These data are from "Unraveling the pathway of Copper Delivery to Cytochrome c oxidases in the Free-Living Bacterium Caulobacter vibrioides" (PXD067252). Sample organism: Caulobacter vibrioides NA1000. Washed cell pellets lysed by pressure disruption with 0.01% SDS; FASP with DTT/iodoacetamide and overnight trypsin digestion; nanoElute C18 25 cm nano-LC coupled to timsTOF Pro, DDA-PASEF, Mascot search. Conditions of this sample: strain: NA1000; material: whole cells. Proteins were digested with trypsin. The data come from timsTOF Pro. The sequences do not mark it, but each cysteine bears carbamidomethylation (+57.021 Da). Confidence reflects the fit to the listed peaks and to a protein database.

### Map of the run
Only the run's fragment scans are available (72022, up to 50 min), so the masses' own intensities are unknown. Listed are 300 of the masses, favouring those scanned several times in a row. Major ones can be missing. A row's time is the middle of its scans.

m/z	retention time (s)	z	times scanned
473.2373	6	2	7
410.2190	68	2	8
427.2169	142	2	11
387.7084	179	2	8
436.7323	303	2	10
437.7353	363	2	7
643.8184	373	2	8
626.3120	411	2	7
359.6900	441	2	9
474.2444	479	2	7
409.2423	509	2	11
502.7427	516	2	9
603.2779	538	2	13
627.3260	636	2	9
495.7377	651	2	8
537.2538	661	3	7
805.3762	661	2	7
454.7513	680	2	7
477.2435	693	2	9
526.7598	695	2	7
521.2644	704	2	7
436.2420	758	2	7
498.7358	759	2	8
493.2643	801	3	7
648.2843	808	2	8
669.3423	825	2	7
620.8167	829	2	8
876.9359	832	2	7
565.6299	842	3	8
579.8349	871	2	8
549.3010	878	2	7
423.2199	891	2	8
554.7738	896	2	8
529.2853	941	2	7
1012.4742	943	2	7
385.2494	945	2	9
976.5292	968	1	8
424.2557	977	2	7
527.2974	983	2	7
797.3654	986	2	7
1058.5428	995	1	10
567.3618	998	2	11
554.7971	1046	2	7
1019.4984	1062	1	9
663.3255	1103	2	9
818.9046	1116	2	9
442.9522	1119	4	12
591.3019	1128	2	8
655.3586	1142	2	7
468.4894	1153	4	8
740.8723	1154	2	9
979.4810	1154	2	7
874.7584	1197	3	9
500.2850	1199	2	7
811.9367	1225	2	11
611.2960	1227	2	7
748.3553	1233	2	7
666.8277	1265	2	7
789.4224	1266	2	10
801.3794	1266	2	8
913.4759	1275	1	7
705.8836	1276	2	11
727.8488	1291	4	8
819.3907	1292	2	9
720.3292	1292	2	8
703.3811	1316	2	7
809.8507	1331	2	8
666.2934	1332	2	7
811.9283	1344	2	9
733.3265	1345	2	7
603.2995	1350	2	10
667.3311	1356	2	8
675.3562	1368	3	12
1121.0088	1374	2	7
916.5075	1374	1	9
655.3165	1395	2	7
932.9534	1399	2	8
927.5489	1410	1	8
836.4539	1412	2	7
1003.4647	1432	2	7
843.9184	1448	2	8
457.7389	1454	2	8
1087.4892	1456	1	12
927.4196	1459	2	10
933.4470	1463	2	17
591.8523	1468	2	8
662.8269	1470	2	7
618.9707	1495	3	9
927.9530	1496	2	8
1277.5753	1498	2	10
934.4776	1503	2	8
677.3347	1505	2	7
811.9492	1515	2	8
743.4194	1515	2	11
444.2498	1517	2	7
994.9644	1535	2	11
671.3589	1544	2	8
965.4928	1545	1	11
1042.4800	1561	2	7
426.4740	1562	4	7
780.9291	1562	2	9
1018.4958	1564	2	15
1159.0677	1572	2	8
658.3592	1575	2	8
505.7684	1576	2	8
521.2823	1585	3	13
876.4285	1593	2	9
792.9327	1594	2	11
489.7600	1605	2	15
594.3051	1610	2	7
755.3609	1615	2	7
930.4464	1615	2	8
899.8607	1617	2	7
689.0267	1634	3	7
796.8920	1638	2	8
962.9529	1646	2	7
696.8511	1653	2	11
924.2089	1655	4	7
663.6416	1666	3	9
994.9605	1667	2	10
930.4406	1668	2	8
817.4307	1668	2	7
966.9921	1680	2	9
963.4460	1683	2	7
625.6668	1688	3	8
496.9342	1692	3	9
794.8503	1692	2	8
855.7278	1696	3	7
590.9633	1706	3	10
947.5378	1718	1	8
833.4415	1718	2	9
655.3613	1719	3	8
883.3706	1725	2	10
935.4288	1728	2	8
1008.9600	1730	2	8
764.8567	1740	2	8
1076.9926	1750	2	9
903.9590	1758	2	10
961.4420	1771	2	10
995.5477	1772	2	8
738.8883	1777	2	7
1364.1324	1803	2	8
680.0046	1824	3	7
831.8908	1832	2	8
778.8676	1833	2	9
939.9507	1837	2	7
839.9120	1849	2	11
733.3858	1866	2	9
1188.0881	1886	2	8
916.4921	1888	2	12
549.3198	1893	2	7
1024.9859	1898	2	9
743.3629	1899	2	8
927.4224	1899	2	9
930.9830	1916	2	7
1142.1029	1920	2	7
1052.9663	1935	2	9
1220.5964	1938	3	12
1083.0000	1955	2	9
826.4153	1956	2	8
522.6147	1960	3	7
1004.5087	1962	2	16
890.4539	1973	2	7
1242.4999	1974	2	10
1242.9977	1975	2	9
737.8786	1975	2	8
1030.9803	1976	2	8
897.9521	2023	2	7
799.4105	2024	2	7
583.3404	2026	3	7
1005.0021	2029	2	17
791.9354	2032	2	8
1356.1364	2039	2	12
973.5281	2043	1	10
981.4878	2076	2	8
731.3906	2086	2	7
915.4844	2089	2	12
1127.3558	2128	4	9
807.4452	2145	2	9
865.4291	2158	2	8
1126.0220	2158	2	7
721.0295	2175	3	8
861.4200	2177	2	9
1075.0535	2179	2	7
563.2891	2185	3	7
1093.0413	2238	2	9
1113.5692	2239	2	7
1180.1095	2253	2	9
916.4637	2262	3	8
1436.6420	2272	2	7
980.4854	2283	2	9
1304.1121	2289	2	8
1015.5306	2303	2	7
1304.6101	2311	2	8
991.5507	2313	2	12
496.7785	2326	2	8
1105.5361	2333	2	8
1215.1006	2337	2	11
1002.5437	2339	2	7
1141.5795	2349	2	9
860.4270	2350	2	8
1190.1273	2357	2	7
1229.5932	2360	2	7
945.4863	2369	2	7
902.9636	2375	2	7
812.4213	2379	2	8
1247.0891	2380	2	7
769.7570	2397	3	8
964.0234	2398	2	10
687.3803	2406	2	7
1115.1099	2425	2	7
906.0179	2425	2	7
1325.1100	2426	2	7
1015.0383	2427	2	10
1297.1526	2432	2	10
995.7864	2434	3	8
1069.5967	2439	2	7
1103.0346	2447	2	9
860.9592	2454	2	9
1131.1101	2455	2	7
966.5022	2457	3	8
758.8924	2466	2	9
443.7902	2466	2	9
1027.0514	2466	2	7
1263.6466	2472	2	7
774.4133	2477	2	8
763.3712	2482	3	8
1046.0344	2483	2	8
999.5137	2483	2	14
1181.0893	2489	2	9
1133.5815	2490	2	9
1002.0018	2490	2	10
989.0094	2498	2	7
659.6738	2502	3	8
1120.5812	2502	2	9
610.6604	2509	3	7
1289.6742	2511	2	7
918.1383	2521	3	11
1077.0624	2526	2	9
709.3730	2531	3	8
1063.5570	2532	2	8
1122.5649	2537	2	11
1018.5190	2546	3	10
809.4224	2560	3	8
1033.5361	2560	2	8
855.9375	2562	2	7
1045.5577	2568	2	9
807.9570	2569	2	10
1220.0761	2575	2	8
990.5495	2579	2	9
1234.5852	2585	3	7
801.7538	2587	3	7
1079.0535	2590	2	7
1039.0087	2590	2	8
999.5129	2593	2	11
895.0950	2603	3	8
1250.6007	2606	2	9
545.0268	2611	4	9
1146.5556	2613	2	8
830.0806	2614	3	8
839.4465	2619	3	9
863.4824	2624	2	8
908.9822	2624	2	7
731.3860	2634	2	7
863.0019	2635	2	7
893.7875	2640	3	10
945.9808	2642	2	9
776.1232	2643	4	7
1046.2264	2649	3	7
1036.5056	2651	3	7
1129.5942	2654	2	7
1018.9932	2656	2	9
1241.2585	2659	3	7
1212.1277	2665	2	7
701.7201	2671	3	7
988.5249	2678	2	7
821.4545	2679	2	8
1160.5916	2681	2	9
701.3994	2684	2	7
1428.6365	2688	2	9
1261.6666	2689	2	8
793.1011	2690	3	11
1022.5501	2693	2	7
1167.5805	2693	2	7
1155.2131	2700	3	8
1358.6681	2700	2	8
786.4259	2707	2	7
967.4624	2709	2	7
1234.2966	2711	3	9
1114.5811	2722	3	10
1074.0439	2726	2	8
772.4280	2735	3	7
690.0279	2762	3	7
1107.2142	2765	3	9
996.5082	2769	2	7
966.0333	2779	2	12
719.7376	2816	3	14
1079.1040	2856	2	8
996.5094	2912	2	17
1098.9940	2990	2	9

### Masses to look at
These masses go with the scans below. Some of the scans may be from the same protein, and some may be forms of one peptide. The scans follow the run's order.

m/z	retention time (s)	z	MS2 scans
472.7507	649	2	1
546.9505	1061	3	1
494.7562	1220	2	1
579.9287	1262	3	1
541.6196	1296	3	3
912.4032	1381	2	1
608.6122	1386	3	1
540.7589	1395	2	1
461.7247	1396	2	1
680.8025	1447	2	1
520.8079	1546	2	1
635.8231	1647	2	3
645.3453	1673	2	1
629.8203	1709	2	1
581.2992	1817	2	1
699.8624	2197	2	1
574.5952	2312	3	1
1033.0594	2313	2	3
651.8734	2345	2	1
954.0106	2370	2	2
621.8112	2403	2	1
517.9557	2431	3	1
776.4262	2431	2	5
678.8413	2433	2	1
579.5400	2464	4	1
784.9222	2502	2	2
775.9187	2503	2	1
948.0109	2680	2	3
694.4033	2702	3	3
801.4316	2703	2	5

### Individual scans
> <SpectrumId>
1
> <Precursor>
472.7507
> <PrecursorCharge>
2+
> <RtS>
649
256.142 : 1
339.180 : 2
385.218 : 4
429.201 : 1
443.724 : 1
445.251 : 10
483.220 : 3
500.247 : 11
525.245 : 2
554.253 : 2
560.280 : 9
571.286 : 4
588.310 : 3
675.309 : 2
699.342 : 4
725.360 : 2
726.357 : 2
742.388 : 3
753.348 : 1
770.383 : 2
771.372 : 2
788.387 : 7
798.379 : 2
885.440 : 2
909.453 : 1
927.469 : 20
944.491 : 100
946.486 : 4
Match: RIDDAQAR (confidence 0.99)
Protein: Phosphoglucosamine mutase (glmM, B8GXK7)
Annotation: {"445.251": "y4", "560.280": "y5", "675.309": "y6", "788.387": "y7", "385.218": "b3", "500.247": "b4", "571.286": "b5", "699.342": "b6", "770.383": "b7", "771.372": "y7-NH3", "483.220": "b4-NH3", "554.253": "b5-NH3", "753.348": "b7-NH3", "742.388": "a7", "944.491": "precursor"}

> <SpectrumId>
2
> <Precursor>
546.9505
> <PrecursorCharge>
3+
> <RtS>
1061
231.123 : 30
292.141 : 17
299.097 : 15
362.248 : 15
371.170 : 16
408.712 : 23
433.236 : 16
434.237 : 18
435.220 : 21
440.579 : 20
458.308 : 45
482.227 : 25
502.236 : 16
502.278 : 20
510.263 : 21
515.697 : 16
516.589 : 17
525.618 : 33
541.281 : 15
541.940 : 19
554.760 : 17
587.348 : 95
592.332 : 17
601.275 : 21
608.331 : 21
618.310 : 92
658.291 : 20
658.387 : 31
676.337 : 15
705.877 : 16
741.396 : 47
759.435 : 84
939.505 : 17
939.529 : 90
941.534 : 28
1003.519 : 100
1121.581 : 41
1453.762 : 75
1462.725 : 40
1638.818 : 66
Match: GQANKHPM[Oxidation]TAEVALR (confidence 0.99)
Protein: Phosphoglucosamine mutase (glmM, B8GXK7)
Annotation: {"458.308": "y4", "587.348": "y5", "658.387": "y6", "759.435": "y7", "1003.519": "y9", "1453.762": "y13", "371.170": "b4", "676.337": "b13++", "939.529": "y9-CH4SO", "482.227": "b5-NH3", "618.310": "b6-H2O", "525.618": "precursor-CH4SO+++", "541.281": "precursor-NH3+++"}

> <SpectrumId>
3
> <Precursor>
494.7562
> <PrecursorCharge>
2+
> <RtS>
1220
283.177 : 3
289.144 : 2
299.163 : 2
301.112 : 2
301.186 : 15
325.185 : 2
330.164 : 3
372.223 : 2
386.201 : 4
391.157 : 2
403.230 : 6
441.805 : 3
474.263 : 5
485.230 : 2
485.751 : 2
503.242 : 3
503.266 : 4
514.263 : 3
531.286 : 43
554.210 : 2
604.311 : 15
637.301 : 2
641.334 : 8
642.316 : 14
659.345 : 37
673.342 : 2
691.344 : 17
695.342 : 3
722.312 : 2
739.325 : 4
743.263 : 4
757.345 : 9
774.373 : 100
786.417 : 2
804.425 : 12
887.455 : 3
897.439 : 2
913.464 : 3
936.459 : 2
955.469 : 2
Match: TIDQGALDR (confidence 0.99)
Protein: DNA-binding transcriptional regulator NtrC (ntrC, A0A0H3C8A1)
Annotation: {"403.230": "y3", "474.263": "y4", "531.286": "y5", "659.345": "y6", "774.373": "y7", "887.455": "y8", "330.164": "b3", "386.201": "y3-NH3", "514.263": "y5-NH3", "641.334": "y6-H2O", "642.316": "y6-NH3", "757.345": "y7-NH3", "485.751": "precursor-H2O++", "301.112": "internal DQG"}
Probably co-isolated: GQLSTMAPGK (2+), giving y3 301.186, y4 372.223, y5 503.266, y6 604.311, y7 691.344, y8 804.425

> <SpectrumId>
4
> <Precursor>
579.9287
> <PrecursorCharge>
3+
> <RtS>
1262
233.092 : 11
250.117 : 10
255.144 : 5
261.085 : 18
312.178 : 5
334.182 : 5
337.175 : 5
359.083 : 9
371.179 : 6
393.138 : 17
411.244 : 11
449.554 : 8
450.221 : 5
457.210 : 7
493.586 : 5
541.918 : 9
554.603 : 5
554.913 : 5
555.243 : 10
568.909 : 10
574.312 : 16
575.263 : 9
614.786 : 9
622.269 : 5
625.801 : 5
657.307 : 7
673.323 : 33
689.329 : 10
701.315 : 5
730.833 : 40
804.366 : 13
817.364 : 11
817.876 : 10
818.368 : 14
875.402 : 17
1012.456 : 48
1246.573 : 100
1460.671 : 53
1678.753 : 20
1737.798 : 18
Match: NYDIMNDLM[Oxidation]SGGVHR (confidence 0.60) or NYDIM[Oxidation]NDLMSGGVHR (confidence 0.30)
The doubt is over which residue is modified.
Protein: Ubiquinone/menaquinone biosynthesis C-methyltransferase UbiE (ubiE, B8GVY5)
Annotation, taking the likeliest candidate: {"312.178": "y2", "411.244": "y3", "673.323": "y12++", "1460.671": "y13", "730.833": "y13++", "393.138": "b3", "371.179": "y7-H2O++", "261.085": "b2-NH3", "250.117": "a2"}

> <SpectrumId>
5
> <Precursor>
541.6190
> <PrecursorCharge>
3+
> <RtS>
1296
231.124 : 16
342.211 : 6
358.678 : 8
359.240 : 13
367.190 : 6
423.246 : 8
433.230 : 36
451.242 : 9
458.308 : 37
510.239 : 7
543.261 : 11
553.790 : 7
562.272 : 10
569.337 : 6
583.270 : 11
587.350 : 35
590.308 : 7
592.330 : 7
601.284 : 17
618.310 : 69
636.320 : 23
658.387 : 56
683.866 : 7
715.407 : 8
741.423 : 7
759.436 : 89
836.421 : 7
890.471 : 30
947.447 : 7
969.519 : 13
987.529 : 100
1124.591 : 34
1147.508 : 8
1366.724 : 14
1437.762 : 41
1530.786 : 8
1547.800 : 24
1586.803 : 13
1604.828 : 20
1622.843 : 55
Relative to scan 2, this peptide measures about 15.99 Da lighter. Recurring here: that scan's y4, y5, y6 and y7. Shifted by that mass: that scan's y9 to 987.529, y13 to 1437.762.
Match: GQANKHPMTAEVALR (confidence 0.99)
Protein: Phosphoglucosamine mutase (glmM, B8GXK7)
Annotation: {"359.240": "y3", "458.308": "y4", "587.350": "y5", "658.387": "y6", "759.436": "y7", "890.471": "y8", "987.529": "y9", "1124.591": "y10", "1366.724": "y12", "683.866": "y12++", "1437.762": "y13", "636.320": "b6", "367.190": "b7++", "583.270": "b11++", "342.211": "y3-NH3", "569.337": "y5-H2O", "741.423": "y7-H2O", "969.519": "y9-H2O", "553.790": "y10-H2O++", "1547.800": "y14-H2O", "618.310": "b6-H2O", "358.678": "b7-NH3++", "947.447": "b9-H2O", "510.239": "b10-NH3++", "1622.843": "precursor", "451.242": "internal ANKH"}

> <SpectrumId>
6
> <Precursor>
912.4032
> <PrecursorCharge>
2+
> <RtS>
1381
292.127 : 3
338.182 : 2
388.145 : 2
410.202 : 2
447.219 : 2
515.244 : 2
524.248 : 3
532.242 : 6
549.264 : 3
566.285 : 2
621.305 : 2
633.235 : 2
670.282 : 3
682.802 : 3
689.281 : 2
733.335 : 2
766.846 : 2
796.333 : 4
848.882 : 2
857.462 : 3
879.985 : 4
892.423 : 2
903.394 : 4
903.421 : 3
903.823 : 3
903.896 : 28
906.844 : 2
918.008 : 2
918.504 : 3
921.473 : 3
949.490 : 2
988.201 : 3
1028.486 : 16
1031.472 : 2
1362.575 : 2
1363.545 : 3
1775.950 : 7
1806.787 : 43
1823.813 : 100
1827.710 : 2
Match: QYGLSCSPPTGGGSHYR (confidence 0.90)
Protein: HicA-related toxin-antitoxin protein (CCNA_03983, A0A0H3IXU9)
Annotation: {"338.182": "y2", "733.335": "y7", "1028.486": "y10", "1362.575": "y13", "766.846": "y15++", "292.127": "b2", "549.264": "b5", "796.333": "b7", "532.242": "b5-NH3", "903.394": "precursor-H2O++", "903.896": "precursor-NH3++", "1823.813": "precursor", "410.202": "internal PPTGG"}

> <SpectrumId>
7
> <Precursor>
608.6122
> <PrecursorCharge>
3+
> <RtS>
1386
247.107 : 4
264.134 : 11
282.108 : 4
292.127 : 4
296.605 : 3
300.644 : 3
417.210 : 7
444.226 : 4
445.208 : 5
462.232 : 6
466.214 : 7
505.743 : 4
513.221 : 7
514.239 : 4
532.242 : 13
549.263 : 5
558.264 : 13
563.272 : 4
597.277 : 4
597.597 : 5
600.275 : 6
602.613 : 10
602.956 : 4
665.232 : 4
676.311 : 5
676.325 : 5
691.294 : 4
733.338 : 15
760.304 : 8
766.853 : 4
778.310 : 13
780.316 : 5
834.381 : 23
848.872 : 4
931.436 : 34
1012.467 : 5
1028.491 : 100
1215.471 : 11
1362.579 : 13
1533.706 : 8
Same neutral mass as scan 6, in a different charge state and at about the same time. Recurring here: that scan's b2, b5, y7, y10, y13 and y15++.
Match: QYGLSCSPPTGGGSHYR (confidence 0.99)
Protein: HicA-related toxin-antitoxin protein (CCNA_03983, A0A0H3IXU9)
Annotation: {"676.311": "y6", "733.338": "y7", "834.381": "y8", "931.436": "y9", "466.214": "y9++", "1028.491": "y10", "558.264": "y11++", "1362.579": "y13", "766.853": "y15++", "292.127": "b2", "462.232": "b4", "549.263": "b5", "505.743": "y10-H2O++", "444.226": "b4-H2O", "445.208": "b4-NH3", "532.242": "b5-NH3", "691.294": "b6-H2O", "778.310": "b7-H2O", "264.134": "a2", "602.613": "precursor-H2O+++"}

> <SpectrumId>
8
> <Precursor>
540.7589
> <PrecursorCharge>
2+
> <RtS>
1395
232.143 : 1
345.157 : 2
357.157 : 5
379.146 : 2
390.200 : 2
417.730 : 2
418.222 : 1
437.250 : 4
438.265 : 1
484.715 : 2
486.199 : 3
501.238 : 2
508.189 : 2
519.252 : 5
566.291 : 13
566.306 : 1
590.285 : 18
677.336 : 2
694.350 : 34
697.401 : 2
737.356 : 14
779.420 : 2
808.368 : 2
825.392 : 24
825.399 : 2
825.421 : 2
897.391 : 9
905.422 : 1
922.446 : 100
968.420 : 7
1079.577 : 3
Match: SAPMQEVYR (confidence 0.99)
Protein: DNA-binding transcriptional regulator NtrC (ntrC, A0A0H3C8A1)
Annotation: {"437.250": "y3", "566.291": "y4", "694.350": "y5", "825.392": "y6", "922.446": "y7", "808.368": "y6-NH3", "905.422": "y7-NH3", "357.157": "internal PMQ", "486.199": "internal PMQE"}

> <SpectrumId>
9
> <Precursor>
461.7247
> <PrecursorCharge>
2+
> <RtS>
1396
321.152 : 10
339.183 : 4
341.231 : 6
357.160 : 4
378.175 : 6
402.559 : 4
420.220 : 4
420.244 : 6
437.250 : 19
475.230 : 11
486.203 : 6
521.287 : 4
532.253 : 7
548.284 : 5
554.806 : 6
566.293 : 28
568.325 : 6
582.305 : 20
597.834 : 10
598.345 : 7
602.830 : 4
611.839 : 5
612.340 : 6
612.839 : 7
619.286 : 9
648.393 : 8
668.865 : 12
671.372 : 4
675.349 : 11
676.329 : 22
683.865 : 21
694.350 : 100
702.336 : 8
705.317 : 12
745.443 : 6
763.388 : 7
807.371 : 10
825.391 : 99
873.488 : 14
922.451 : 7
Against scan 8, the neutral mass is about 158.07 Da lighter. Shared peaks include scan 8's y3, y4, y5 and y6.
Match: PMQEVYR (confidence 0.98)
Protein: DNA-binding transcriptional regulator NtrC (ntrC, A0A0H3C8A1)
Annotation: {"437.250": "y3", "566.293": "y4", "694.350": "y5", "825.391": "y6", "357.160": "b3", "486.203": "b4", "321.152": "y2-NH3", "420.220": "y3-NH3", "548.284": "y4-H2O"}

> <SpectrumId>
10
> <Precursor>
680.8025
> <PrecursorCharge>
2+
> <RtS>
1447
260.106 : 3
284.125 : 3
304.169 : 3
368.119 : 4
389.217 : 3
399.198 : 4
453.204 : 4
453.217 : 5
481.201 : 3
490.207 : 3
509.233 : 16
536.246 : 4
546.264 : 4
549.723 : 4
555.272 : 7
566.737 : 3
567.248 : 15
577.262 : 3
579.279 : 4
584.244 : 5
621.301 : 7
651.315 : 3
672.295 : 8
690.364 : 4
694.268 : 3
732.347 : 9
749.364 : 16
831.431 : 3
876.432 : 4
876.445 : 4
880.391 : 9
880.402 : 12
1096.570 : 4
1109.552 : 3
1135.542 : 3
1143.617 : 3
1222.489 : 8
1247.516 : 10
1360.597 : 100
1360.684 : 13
Match: LDDHMQTMVDR (confidence 0.99)
Protein: Beta-lactamase family protein (CCNA_01638, A0A0H3C8K6)
Annotation: {"389.217": "y3", "621.301": "y5", "749.364": "y6", "880.402": "y7", "509.233": "y8++", "566.737": "y9++", "1247.516": "y10", "481.201": "b4", "732.347": "y6-NH3", "672.295": "precursor-NH3++", "1360.597": "precursor", "368.119": "internal DDH"}

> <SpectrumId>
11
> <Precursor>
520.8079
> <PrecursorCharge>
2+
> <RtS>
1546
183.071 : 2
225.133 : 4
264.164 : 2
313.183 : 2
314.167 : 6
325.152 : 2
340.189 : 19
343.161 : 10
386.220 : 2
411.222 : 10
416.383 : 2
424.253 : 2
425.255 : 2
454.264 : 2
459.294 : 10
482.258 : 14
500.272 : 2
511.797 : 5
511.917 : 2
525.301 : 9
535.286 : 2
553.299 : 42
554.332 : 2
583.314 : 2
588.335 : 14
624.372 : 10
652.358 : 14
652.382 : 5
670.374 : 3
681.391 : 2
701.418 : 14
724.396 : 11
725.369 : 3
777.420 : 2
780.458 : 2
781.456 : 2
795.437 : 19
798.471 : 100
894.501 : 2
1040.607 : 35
Match: GGKPLEAAAVK (confidence 0.99)
Protein: Phosphoglucosamine mutase (glmM, B8GXK7)
Annotation: {"459.294": "y5", "588.335": "y6", "701.418": "y7", "798.471": "y8", "724.396": "b8", "795.437": "b9", "894.501": "b10", "780.458": "y8-H2O", "781.456": "y8-NH3", "225.133": "b3-H2O", "777.420": "b9-H2O", "511.797": "precursor-H2O++", "1040.607": "precursor", "340.189": "internal PLE", "343.161": "internal EAAA", "411.222": "internal PLEA", "482.258": "internal PLEAA", "553.299": "internal PLEAAA"}

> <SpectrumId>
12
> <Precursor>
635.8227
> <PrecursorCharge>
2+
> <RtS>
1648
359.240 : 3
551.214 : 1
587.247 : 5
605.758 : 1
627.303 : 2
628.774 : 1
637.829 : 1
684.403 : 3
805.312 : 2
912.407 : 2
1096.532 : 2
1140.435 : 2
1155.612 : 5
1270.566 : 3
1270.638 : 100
Match: DRAEDIPDLAR (confidence 0.90)
Protein: DNA-binding transcriptional regulator NtrC (ntrC, A0A0H3C8A1)
Annotation: {"359.240": "y3", "684.403": "y6", "1155.612": "y10", "587.247": "b5", "912.407": "b8", "1096.532": "b10", "1270.638": "precursor"}

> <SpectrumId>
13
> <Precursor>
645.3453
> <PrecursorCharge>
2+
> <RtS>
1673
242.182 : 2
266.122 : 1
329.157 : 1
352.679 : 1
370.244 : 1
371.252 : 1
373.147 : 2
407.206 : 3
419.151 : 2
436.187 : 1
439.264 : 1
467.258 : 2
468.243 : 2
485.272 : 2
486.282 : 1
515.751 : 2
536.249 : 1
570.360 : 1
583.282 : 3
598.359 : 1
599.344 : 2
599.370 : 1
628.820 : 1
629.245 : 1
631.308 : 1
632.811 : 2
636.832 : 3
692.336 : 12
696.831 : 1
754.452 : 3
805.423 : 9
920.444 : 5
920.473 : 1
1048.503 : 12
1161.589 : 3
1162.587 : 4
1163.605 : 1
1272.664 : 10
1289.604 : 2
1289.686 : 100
Match: KIQDLGVEMTR (confidence 0.99)
Protein: DNA-binding transcriptional regulator NtrC (ntrC, A0A0H3C8A1)
Annotation: {"407.206": "y3", "536.249": "y4", "692.336": "y6", "805.423": "y7", "920.444": "y8", "1048.503": "y9", "1161.589": "y10", "242.182": "b2", "370.244": "b3", "485.272": "b4", "598.359": "b5", "754.452": "b7", "515.751": "y9-H2O++", "467.258": "b4-H2O", "468.243": "b4-NH3", "570.360": "a5", "636.832": "precursor-NH3++", "1289.686": "precursor", "1162.587": "y10 M+1"}

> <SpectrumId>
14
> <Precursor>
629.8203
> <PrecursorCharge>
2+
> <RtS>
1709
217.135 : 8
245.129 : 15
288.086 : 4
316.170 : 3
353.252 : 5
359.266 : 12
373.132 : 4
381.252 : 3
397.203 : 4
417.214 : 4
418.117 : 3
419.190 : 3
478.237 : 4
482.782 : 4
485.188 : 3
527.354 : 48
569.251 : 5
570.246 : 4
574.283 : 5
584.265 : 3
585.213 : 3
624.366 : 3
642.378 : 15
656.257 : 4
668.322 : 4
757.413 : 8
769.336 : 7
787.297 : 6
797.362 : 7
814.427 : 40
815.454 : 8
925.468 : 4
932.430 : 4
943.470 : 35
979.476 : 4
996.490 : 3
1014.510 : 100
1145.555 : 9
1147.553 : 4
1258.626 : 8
Match: IMAEGDDPALVK (confidence 0.99)
Protein: Phosphoglucosamine mutase (glmM, B8GXK7)
Annotation: {"359.266": "y3", "527.354": "y5", "642.378": "y6", "757.413": "y7", "814.427": "y8", "943.470": "y9", "1014.510": "y10", "1145.555": "y11", "245.129": "b2", "316.170": "b3", "624.366": "y6-H2O", "925.468": "y9-H2O", "996.490": "y10-H2O", "217.135": "a2", "1258.626": "precursor", "381.252": "internal PALV"}

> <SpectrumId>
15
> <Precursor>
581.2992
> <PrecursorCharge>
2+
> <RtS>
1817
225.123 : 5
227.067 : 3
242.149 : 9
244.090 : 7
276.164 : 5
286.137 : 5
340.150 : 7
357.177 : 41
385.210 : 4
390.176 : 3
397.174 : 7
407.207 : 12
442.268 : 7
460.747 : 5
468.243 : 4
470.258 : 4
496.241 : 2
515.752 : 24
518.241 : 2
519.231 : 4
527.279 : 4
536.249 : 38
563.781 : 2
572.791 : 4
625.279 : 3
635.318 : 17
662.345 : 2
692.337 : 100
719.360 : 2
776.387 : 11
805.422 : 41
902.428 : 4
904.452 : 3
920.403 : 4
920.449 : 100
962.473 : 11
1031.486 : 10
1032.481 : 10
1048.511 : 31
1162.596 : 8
Against scan 13, the neutral mass is about 128.09 Da lighter. Recurring here: that scan's y3, y4, y6, y7, y8 and y9. Moved by the same mass: that scan's b3 to 242.149 (b2 here), b4 to 357.177 (b3 here), b5 to 470.258 (b4 here).
Match: IQDLGVEMTR (confidence 0.99)
Protein: DNA-binding transcriptional regulator NtrC (ntrC, A0A0H3C8A1)
Annotation: {"276.164": "y2", "407.207": "y3", "536.249": "y4", "635.318": "y5", "692.337": "y6", "805.422": "y7", "920.449": "y8", "1048.511": "y9", "242.149": "b2", "357.177": "b3", "470.258": "b4", "527.279": "b5", "390.176": "y3-NH3", "518.241": "y4-H2O", "902.428": "y8-H2O", "1031.486": "y9-NH3", "515.752": "y9-H2O++", "225.123": "b2-NH3", "340.150": "b3-NH3", "442.268": "a4", "572.791": "precursor-NH3++", "286.137": "internal DLG", "385.210": "internal DLGV", "1032.481": "y9-NH3 M+1"}

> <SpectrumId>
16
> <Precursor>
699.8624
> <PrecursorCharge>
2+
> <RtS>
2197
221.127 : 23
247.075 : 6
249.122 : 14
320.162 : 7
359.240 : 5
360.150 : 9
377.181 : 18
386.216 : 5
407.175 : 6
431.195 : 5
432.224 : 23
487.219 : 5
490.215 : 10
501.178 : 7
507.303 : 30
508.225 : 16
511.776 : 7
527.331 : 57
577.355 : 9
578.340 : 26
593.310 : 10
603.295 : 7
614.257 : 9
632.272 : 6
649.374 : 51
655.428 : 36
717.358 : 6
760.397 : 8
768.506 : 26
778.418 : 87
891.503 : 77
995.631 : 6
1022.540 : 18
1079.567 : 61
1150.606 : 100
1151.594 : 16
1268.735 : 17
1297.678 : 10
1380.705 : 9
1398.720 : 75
Match: TFAGMIEAAGFKR (confidence 0.99)
Protein: Ubiquinone/menaquinone biosynthesis C-methyltransferase UbiE (ubiE, B8GVY5)
Annotation: {"507.303": "y4", "578.340": "y5", "649.374": "y6", "778.418": "y7", "891.503": "y8", "1022.540": "y9", "511.776": "y9++", "1079.567": "y10", "1150.606": "y11", "1297.678": "y12", "249.122": "b2", "320.162": "b3", "377.181": "b4", "508.225": "b5", "760.397": "y7-H2O", "490.215": "b5-H2O", "603.295": "b6-H2O", "221.127": "a2", "1398.720": "precursor", "407.175": "internal FAGM", "431.195": "internal GMIE"}

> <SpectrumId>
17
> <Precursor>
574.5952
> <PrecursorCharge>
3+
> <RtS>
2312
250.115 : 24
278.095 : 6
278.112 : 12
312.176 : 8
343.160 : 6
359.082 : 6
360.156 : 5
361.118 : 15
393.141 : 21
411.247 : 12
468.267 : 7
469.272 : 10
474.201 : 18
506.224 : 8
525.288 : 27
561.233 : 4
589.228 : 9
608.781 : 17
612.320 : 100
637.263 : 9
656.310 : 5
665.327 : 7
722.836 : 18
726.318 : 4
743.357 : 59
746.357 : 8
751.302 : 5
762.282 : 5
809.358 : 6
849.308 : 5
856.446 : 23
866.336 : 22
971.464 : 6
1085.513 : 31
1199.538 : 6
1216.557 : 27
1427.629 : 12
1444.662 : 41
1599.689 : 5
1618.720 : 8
Match: NYDIMNDLMSGGVHR (confidence 0.99)
Protein: Ubiquinone/menaquinone biosynthesis C-methyltransferase UbiE (ubiE, B8GVY5)
Annotation: {"312.176": "y2", "411.247": "y3", "468.267": "y4", "525.288": "y5", "612.320": "y6", "743.357": "y7", "856.446": "y8", "971.464": "y9", "1085.513": "y10", "1216.557": "y11", "608.781": "y11++", "665.327": "y12++", "1444.662": "y13", "722.836": "y13++", "278.112": "b2", "393.141": "b3", "506.224": "b4", "637.263": "b5", "751.302": "b6", "866.336": "b7", "1199.538": "y11-NH3", "656.310": "y12-H2O++", "1427.629": "y13-NH3", "849.308": "b7-NH3", "250.115": "a2", "343.160": "internal NDL", "360.156": "internal DIM", "361.118": "internal MND", "474.201": "internal DIMN"}

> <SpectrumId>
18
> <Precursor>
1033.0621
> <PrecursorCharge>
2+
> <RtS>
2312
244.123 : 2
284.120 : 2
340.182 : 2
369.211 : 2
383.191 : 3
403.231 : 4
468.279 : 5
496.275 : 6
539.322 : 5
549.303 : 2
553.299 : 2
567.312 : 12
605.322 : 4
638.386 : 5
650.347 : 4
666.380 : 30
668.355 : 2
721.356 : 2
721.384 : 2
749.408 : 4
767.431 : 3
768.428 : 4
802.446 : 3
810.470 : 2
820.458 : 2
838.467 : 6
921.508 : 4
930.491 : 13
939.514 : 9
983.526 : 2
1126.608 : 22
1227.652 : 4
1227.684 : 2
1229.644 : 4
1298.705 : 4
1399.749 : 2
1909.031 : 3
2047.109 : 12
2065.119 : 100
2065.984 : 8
Match: VGPEIAVTATPVPLDTTNAAK (confidence 0.99)
Protein: Conserved hypothetical membrane protein (CCNA_00707, A0A0H3C6E7)
Annotation: {"403.231": "y4", "605.322": "y6", "930.491": "y9", "1126.608": "y11", "1227.652": "y12", "1298.705": "y13", "1399.749": "y14", "1909.031": "y19", "983.526": "y20++", "383.191": "b4", "496.275": "b5", "567.312": "b6", "666.380": "b7", "767.431": "b8", "838.467": "b9", "939.514": "b10", "549.303": "b6-H2O", "749.408": "b8-H2O", "820.458": "b9-H2O", "921.508": "b10-H2O", "468.279": "a5", "539.322": "a6", "638.386": "a7", "810.470": "a9", "2065.119": "precursor", "369.211": "internal ATPV"}

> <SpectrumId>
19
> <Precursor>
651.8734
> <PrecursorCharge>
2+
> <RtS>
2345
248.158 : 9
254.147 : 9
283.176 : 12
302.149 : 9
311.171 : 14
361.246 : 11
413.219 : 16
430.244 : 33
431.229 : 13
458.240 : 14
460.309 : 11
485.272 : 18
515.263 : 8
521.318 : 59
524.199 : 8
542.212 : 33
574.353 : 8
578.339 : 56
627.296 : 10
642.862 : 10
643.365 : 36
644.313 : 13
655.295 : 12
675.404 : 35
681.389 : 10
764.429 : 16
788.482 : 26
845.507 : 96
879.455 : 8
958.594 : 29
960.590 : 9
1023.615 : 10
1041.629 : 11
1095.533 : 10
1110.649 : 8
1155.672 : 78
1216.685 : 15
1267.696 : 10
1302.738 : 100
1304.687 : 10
Match: FNT[Dehydrated]LGLTNVITK (confidence 0.90)
Protein: Protein-L-isoaspartate O-methyltransferase (pcm, B8GX51)
Annotation: {"248.158": "y2", "361.246": "y3", "460.309": "y4", "574.353": "y5", "675.404": "y6", "788.482": "y7", "845.507": "y8", "958.594": "y9", "1041.629": "y10", "521.318": "y10++", "1155.672": "y11", "578.339": "y11++", "458.240": "b4", "515.263": "b5", "1023.615": "y10-H2O", "430.244": "a4", "642.862": "precursor-H2O++", "643.365": "precursor-NH3++", "1302.738": "precursor", "311.171": "internal NT[Dehydrated]L"}

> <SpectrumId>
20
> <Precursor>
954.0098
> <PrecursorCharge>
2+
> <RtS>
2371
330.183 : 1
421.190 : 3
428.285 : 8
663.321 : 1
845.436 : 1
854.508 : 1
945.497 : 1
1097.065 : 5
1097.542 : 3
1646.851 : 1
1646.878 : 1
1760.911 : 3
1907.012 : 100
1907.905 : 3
Match: FLCLEFSRPVTEPLAK (confidence 0.90)
Protein: Ubiquinone/menaquinone biosynthesis C-methyltransferase UbiE (ubiE, B8GVY5)
Annotation: {"428.285": "y4", "854.508": "y8", "1646.851": "y14", "421.190": "b3", "663.321": "b5", "845.436": "b14++", "1760.911": "b15", "945.497": "precursor-NH3++", "1907.012": "precursor"}

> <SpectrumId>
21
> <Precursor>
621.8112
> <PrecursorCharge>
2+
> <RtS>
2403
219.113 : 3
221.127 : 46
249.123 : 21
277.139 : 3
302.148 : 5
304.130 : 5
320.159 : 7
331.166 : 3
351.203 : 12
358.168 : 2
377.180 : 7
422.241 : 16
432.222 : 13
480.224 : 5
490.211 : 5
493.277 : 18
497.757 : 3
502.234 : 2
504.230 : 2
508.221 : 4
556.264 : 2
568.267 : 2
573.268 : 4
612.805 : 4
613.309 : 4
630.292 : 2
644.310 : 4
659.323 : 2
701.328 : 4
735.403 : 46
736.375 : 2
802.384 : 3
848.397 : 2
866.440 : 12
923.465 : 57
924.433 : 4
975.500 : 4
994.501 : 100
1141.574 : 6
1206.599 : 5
Against scan 16, this peptide measures about 156.10 Da lighter. Shared peaks include that scan's b2, b3, b4 and b5. Moved by the same mass: that scan's y4 to 351.203 (y3 here), y5 to 422.241 (y4 here), y6 to 493.277 (y5 here), y8 to 735.403 (y7 here), y9 to 866.440 (y8 here).
Match: TFAGMIEAAGFK (confidence 0.99)
Protein: Ubiquinone/menaquinone biosynthesis C-methyltransferase UbiE (ubiE, B8GVY5)
Annotation: {"351.203": "y3", "422.241": "y4", "493.277": "y5", "735.403": "y7", "866.440": "y8", "923.465": "y9", "994.501": "y10", "497.757": "y10++", "1141.574": "y11", "249.123": "b2", "320.159": "b3", "377.180": "b4", "508.221": "b5", "302.148": "b3-H2O", "490.211": "b5-H2O", "221.127": "a2", "480.224": "a5", "612.805": "precursor-H2O++", "613.309": "precursor-NH3++", "219.113": "internal FA"}

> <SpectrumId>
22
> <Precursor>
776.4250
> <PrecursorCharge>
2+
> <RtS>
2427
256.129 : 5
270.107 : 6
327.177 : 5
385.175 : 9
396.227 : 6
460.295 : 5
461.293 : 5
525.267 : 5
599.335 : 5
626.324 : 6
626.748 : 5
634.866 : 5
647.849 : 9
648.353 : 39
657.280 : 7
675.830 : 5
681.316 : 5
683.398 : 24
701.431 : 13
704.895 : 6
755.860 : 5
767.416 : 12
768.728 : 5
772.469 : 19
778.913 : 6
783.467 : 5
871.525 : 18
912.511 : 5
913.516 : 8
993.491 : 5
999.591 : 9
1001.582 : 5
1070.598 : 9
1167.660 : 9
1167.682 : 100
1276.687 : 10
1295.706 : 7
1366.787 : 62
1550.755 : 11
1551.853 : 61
Match: GEPTPAQVAAAVTAIR (confidence 0.99)
Protein: Anthranilate phosphoribosyltransferase (trpD, B8GWP8)
Annotation: {"460.295": "y4", "701.431": "y7", "772.469": "y8", "871.525": "y9", "999.591": "y10", "1167.682": "y12", "634.866": "y13++", "683.398": "y14++", "385.175": "b4", "681.316": "b7", "993.491": "b11", "256.129": "a3", "767.416": "precursor-H2O++", "1551.853": "precursor", "396.227": "internal PAQV"}

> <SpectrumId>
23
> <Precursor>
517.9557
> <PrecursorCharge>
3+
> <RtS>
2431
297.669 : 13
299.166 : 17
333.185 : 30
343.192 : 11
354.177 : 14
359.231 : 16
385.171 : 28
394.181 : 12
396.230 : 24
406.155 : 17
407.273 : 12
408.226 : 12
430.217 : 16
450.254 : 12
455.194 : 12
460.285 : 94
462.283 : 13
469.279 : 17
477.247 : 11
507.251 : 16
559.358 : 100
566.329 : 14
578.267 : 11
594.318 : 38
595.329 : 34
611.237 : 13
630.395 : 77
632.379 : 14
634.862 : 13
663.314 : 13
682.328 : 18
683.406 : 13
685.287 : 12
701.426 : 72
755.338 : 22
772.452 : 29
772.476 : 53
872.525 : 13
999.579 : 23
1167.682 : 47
The same neutral mass as scan 22, in a different charge state and at about the same time. Shared peaks include scan 22's b4, y4, y7, y8, y10, y12, y13++ and y14++.
Match: GEPTPAQVAAAVTAIR (confidence 0.99)
Protein: Anthranilate phosphoribosyltransferase (trpD, B8GWP8)
Annotation: {"460.285": "y4", "559.358": "y5", "630.395": "y6", "701.426": "y7", "772.476": "y8", "999.579": "y10", "1167.682": "y12", "634.862": "y13++", "683.406": "y14++", "385.171": "b4", "663.314": "b7-H2O"}

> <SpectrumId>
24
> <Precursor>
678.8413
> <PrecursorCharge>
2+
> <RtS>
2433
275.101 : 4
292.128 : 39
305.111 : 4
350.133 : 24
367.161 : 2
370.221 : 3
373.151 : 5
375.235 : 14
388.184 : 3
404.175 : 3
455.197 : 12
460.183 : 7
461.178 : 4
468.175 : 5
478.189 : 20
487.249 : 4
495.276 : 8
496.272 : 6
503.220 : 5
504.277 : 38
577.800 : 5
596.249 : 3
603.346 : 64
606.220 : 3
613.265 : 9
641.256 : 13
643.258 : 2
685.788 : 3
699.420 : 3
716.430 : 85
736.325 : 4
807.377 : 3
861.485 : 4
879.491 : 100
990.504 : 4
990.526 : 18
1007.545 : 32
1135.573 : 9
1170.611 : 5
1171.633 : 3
Match: DAYQYLVESIR (confidence 0.99)
Protein: Ubiquinone/menaquinone biosynthesis C-methyltransferase UbiE (ubiE, B8GVY5)
Annotation: {"375.235": "y3", "504.277": "y4", "603.346": "y5", "716.430": "y6", "879.491": "y7", "1007.545": "y8", "1170.611": "y9", "350.133": "b3", "478.189": "b4", "641.256": "b5", "487.249": "y4-NH3", "861.485": "y7-H2O", "990.526": "y8-NH3", "495.276": "y8-H2O++", "460.183": "b4-H2O", "736.325": "b6-H2O", "613.265": "a5", "292.128": "internal YQ"}

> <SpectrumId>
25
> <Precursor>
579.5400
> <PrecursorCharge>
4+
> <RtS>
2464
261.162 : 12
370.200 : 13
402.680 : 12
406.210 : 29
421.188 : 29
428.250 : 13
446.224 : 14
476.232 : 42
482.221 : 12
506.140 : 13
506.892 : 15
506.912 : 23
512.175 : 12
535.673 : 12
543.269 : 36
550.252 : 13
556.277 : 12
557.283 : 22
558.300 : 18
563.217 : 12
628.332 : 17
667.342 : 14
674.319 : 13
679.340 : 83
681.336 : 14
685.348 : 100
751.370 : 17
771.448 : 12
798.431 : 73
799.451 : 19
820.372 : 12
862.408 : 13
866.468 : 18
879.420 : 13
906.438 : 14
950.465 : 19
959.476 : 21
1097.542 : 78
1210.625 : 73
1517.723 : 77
Match: KALDEAGICFLFAQAHHGAMK (confidence 0.99)
Protein: Anthranilate phosphoribosyltransferase (trpD, B8GWP8)
Annotation: {"406.210": "y4", "543.269": "y5", "751.370": "y7", "879.420": "y8", "950.465": "y9", "1097.542": "y10", "1210.625": "y11", "679.340": "y12++", "1517.723": "y13", "428.250": "b4", "557.283": "b5", "628.332": "b6", "685.348": "b7", "798.431": "b8", "862.408": "y8-NH3", "667.342": "b7-H2O", "261.162": "internal FL", "421.188": "internal ICF"}

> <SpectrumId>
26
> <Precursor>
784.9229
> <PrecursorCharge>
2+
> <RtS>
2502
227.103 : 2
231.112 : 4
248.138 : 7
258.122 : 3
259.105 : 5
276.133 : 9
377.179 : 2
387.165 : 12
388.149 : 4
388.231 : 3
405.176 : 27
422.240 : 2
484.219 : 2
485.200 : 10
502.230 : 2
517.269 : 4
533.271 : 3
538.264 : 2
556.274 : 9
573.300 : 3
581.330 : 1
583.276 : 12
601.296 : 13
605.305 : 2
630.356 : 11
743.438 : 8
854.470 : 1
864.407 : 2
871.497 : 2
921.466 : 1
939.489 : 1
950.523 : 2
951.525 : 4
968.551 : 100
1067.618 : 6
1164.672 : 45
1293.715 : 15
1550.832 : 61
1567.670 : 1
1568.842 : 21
Match: QFEPVPQLLENVR (confidence 0.99)
Protein: Phosphoglucosamine mutase (glmM, B8GXK7)
Annotation: {"388.231": "y3", "517.269": "y4", "630.356": "y5", "743.438": "y6", "871.497": "y7", "968.551": "y8", "1067.618": "y9", "1164.672": "y10", "1293.715": "y11", "276.133": "b2", "405.176": "b3", "502.230": "b4", "601.296": "b5", "939.489": "b8", "854.470": "y7-NH3", "951.525": "y8-NH3", "258.122": "b2-H2O", "259.105": "b2-NH3", "387.165": "b3-H2O", "388.149": "b3-NH3", "484.219": "b4-H2O", "485.200": "b4-NH3", "248.138": "a2", "377.179": "a3", "573.300": "a5", "1568.842": "precursor", "227.103": "internal EP", "422.240": "internal PVPQ", "581.330": "internal PQLLE"}

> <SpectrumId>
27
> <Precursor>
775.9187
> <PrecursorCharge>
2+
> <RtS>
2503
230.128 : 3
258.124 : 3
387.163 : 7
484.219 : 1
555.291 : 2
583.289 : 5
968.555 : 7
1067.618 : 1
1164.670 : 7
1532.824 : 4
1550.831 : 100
Match: QFE[Dehydrated]PVPQLLENVR (confidence 0.35)
Protein: Phosphoglucosamine mutase (glmM, B8GXK7), if the peptide is right
Annotation: {"968.555": "y8", "1067.618": "y9", "1164.670": "y10", "387.163": "b3", "484.219": "b4", "583.289": "b5", "258.124": "b2-H2O", "555.291": "a5", "1550.831": "precursor"}

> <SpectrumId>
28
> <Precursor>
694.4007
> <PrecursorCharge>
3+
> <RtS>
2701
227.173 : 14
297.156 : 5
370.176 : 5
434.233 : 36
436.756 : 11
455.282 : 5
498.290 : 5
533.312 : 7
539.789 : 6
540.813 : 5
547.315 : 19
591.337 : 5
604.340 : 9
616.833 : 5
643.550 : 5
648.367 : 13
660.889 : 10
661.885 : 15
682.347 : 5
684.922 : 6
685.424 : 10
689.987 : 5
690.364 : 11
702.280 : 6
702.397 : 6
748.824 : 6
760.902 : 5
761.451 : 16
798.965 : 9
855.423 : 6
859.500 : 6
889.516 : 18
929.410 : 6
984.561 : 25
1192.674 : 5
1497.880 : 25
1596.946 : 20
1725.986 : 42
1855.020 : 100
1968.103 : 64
Match: ILEEVERPLIQLTLSATR (confidence 0.99)
Protein: DNA-binding transcriptional regulator NtrC (ntrC, A0A0H3C8A1)
Annotation: {"434.233": "y4", "547.315": "y5", "648.367": "y6", "761.451": "y7", "889.516": "y8", "684.922": "y12++", "1497.880": "y13", "1596.946": "y14", "798.965": "y14++", "1725.986": "y15", "1855.020": "y16", "1968.103": "y17", "984.561": "y17++", "227.173": "b2", "1192.674": "b10", "660.889": "b11++", "859.500": "b15-NH3++", "685.424": "y12++ M+1"}

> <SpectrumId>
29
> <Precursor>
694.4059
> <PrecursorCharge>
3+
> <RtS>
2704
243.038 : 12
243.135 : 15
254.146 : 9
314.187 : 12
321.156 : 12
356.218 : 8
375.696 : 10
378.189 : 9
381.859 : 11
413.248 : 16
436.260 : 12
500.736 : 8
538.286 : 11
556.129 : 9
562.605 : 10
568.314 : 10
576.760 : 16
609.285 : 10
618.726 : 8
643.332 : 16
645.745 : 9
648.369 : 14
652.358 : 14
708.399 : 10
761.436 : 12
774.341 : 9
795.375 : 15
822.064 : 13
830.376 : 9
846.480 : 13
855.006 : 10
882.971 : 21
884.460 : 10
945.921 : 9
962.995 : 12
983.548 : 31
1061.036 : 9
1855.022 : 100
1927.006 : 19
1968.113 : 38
The same precursor as scan 28 and at about the same time. Shared peaks include that scan's y6, y16 and y17.
Match: ILEEVERPLIQLTLSATR (confidence 0.60)
Protein: DNA-binding transcriptional regulator NtrC (ntrC, A0A0H3C8A1), if the peptide is right
Annotation: {"648.369": "y6", "1855.022": "y16", "1968.113": "y17", "356.218": "b3", "436.260": "y8-H2O++", "652.358": "b11-NH3++"}

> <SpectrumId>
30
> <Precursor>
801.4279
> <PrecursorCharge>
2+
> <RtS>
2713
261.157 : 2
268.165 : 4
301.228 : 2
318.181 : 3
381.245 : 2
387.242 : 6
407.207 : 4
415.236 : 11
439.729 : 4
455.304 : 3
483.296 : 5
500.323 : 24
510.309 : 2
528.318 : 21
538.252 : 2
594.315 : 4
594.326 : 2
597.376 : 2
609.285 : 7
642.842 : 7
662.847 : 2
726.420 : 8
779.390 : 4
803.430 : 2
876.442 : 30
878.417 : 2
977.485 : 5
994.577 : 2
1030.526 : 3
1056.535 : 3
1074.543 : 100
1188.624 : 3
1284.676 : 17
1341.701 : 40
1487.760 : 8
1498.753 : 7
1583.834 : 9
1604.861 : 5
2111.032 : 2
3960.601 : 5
Match: LFGPLPTPAVAMMTR (confidence 0.99)
Protein: Phosphoglucosamine mutase (glmM, B8GXK7)
Annotation: {"407.207": "y3", "538.252": "y4", "609.285": "y5", "779.390": "y7", "876.442": "y8", "977.485": "y9", "1074.543": "y10", "594.315": "y11++", "1284.676": "y12", "642.842": "y12++", "1341.701": "y13", "261.157": "b2", "318.181": "b3", "415.236": "b4", "528.318": "b5", "726.420": "b7", "1056.535": "y10-H2O", "662.847": "y13-NH3++", "510.309": "b5-H2O", "500.323": "a5", "268.165": "internal GPL"}

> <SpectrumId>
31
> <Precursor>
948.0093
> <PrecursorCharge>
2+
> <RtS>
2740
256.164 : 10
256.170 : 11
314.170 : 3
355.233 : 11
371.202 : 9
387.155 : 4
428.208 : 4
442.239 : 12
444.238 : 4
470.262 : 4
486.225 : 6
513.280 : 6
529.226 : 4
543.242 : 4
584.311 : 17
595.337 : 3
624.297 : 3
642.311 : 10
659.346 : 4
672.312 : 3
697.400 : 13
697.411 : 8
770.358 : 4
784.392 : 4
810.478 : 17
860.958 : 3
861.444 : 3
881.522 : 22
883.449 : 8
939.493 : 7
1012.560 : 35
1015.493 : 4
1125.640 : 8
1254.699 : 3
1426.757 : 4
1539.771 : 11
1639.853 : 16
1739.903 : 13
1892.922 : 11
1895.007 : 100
Match: GVVVDGDQIMAIIAAASHK (confidence 0.99)
Protein: Phosphoglucosamine mutase (glmM, B8GXK7)
Annotation: {"371.202": "y3", "442.239": "y4", "513.280": "y5", "584.311": "y6", "697.400": "y7", "810.478": "y8", "881.522": "y9", "1012.560": "y10", "1125.640": "y11", "1639.853": "y16", "256.164": "b3", "355.233": "b4", "470.262": "b5", "642.311": "b7", "770.358": "b8", "883.449": "b9", "860.958": "y17-H2O++", "861.444": "y17-NH3++", "624.297": "b7-H2O", "939.493": "precursor-NH3++", "1895.007": "precursor", "314.170": "internal VVD"}

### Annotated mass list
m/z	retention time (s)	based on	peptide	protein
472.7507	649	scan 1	RIDDAQAR	glmM
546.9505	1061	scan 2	GQANKHPM[Oxidation]TAEVALR	glmM
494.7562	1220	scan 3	TIDQGALDR	ntrC
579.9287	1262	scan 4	NYDIMNDLM[Oxidation]SGGVHR (site uncertain)	ubiE
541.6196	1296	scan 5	GQANKHPMTAEVALR	glmM
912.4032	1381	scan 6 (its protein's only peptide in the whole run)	QYGLSCSPPTGGGSHYR	HicA-related toxin-antitoxin protein (A0A0H3IXU9) (rests on one peptide)
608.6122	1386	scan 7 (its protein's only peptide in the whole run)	QYGLSCSPPTGGGSHYR	HicA-related toxin-antitoxin protein (A0A0H3IXU9) (rests on one peptide)
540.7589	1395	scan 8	SAPMQEVYR	ntrC
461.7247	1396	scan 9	PMQEVYR	ntrC
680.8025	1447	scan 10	LDDHMQTMVDR	Beta-lactamase family protein (A0A0H3C8K6)
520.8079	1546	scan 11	GGKPLEAAAVK	glmM
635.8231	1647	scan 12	DRAEDIPDLAR	ntrC
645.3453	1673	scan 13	KIQDLGVEMTR	ntrC
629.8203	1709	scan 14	IMAEGDDPALVK	glmM
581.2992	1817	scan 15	IQDLGVEMTR	ntrC
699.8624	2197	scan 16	TFAGMIEAAGFKR	ubiE
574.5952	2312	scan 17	NYDIMNDLMSGGVHR	ubiE
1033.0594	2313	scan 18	VGPEIAVTATPVPLDTTNAAK	Conserved hypothetical membrane protein (A0A0H3C6E7)
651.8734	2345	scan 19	FNT[Dehydrated]LGLTNVITK	pcm
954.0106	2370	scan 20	FLCLEFSRPVTEPLAK	ubiE
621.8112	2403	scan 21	TFAGMIEAAGFK	ubiE
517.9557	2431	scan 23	GEPTPAQVAAAVTAIR	trpD
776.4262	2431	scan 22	GEPTPAQVAAAVTAIR	trpD
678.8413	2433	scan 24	DAYQYLVESIR	ubiE
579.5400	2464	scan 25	KALDEAGICFLFAQAHHGAMK	trpD
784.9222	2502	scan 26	QFEPVPQLLENVR	glmM
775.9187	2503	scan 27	QFE[Dehydrated]PVPQLLENVR (only a guess)	glmM, if the peptide is right
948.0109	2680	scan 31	GVVVDGDQIMAIIAAASHK	glmM
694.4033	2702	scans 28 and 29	ILEEVERPLIQLTLSATR	ntrC
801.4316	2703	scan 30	LFGPLPTPAVAMMTR	glmM

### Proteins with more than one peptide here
- Scans 1, 2, 5, 11, 14, 26, 30 and 31: 7 peptides of Phosphoglucosamine mutase (glmM, B8GXK7). These scans cover residues 14-28, 77-91, 154-161, 258-276, 370-382, 385-395 and 424-435 of its 448 residues. Scan 27 may belong here too.
- Scans 3, 8, 9, 12, 13, 15 and 28: 7 peptides of DNA-binding transcriptional regulator NtrC (ntrC, A0A0H3C8A1). These scans cover residues 148-156, 308-318, 333-341, 423-440 and 460-470 of its 473 residues. Scan 29 may belong here too.
- Scans 4, 16, 17, 20, 21 and 24: 5 peptides of Ubiquinone/menaquinone biosynthesis C-methyltransferase UbiE (ubiE, B8GVY5). These scans cover residues 32-46, 167-182, 204-214 and 221-233 of its 252 residues.
- Scans 22, 23 and 25: 2 peptides of Anthranilate phosphoribosyltransferase (trpD, B8GWP8). These scans cover residues 33-48 and 142-162 of its 341 residues.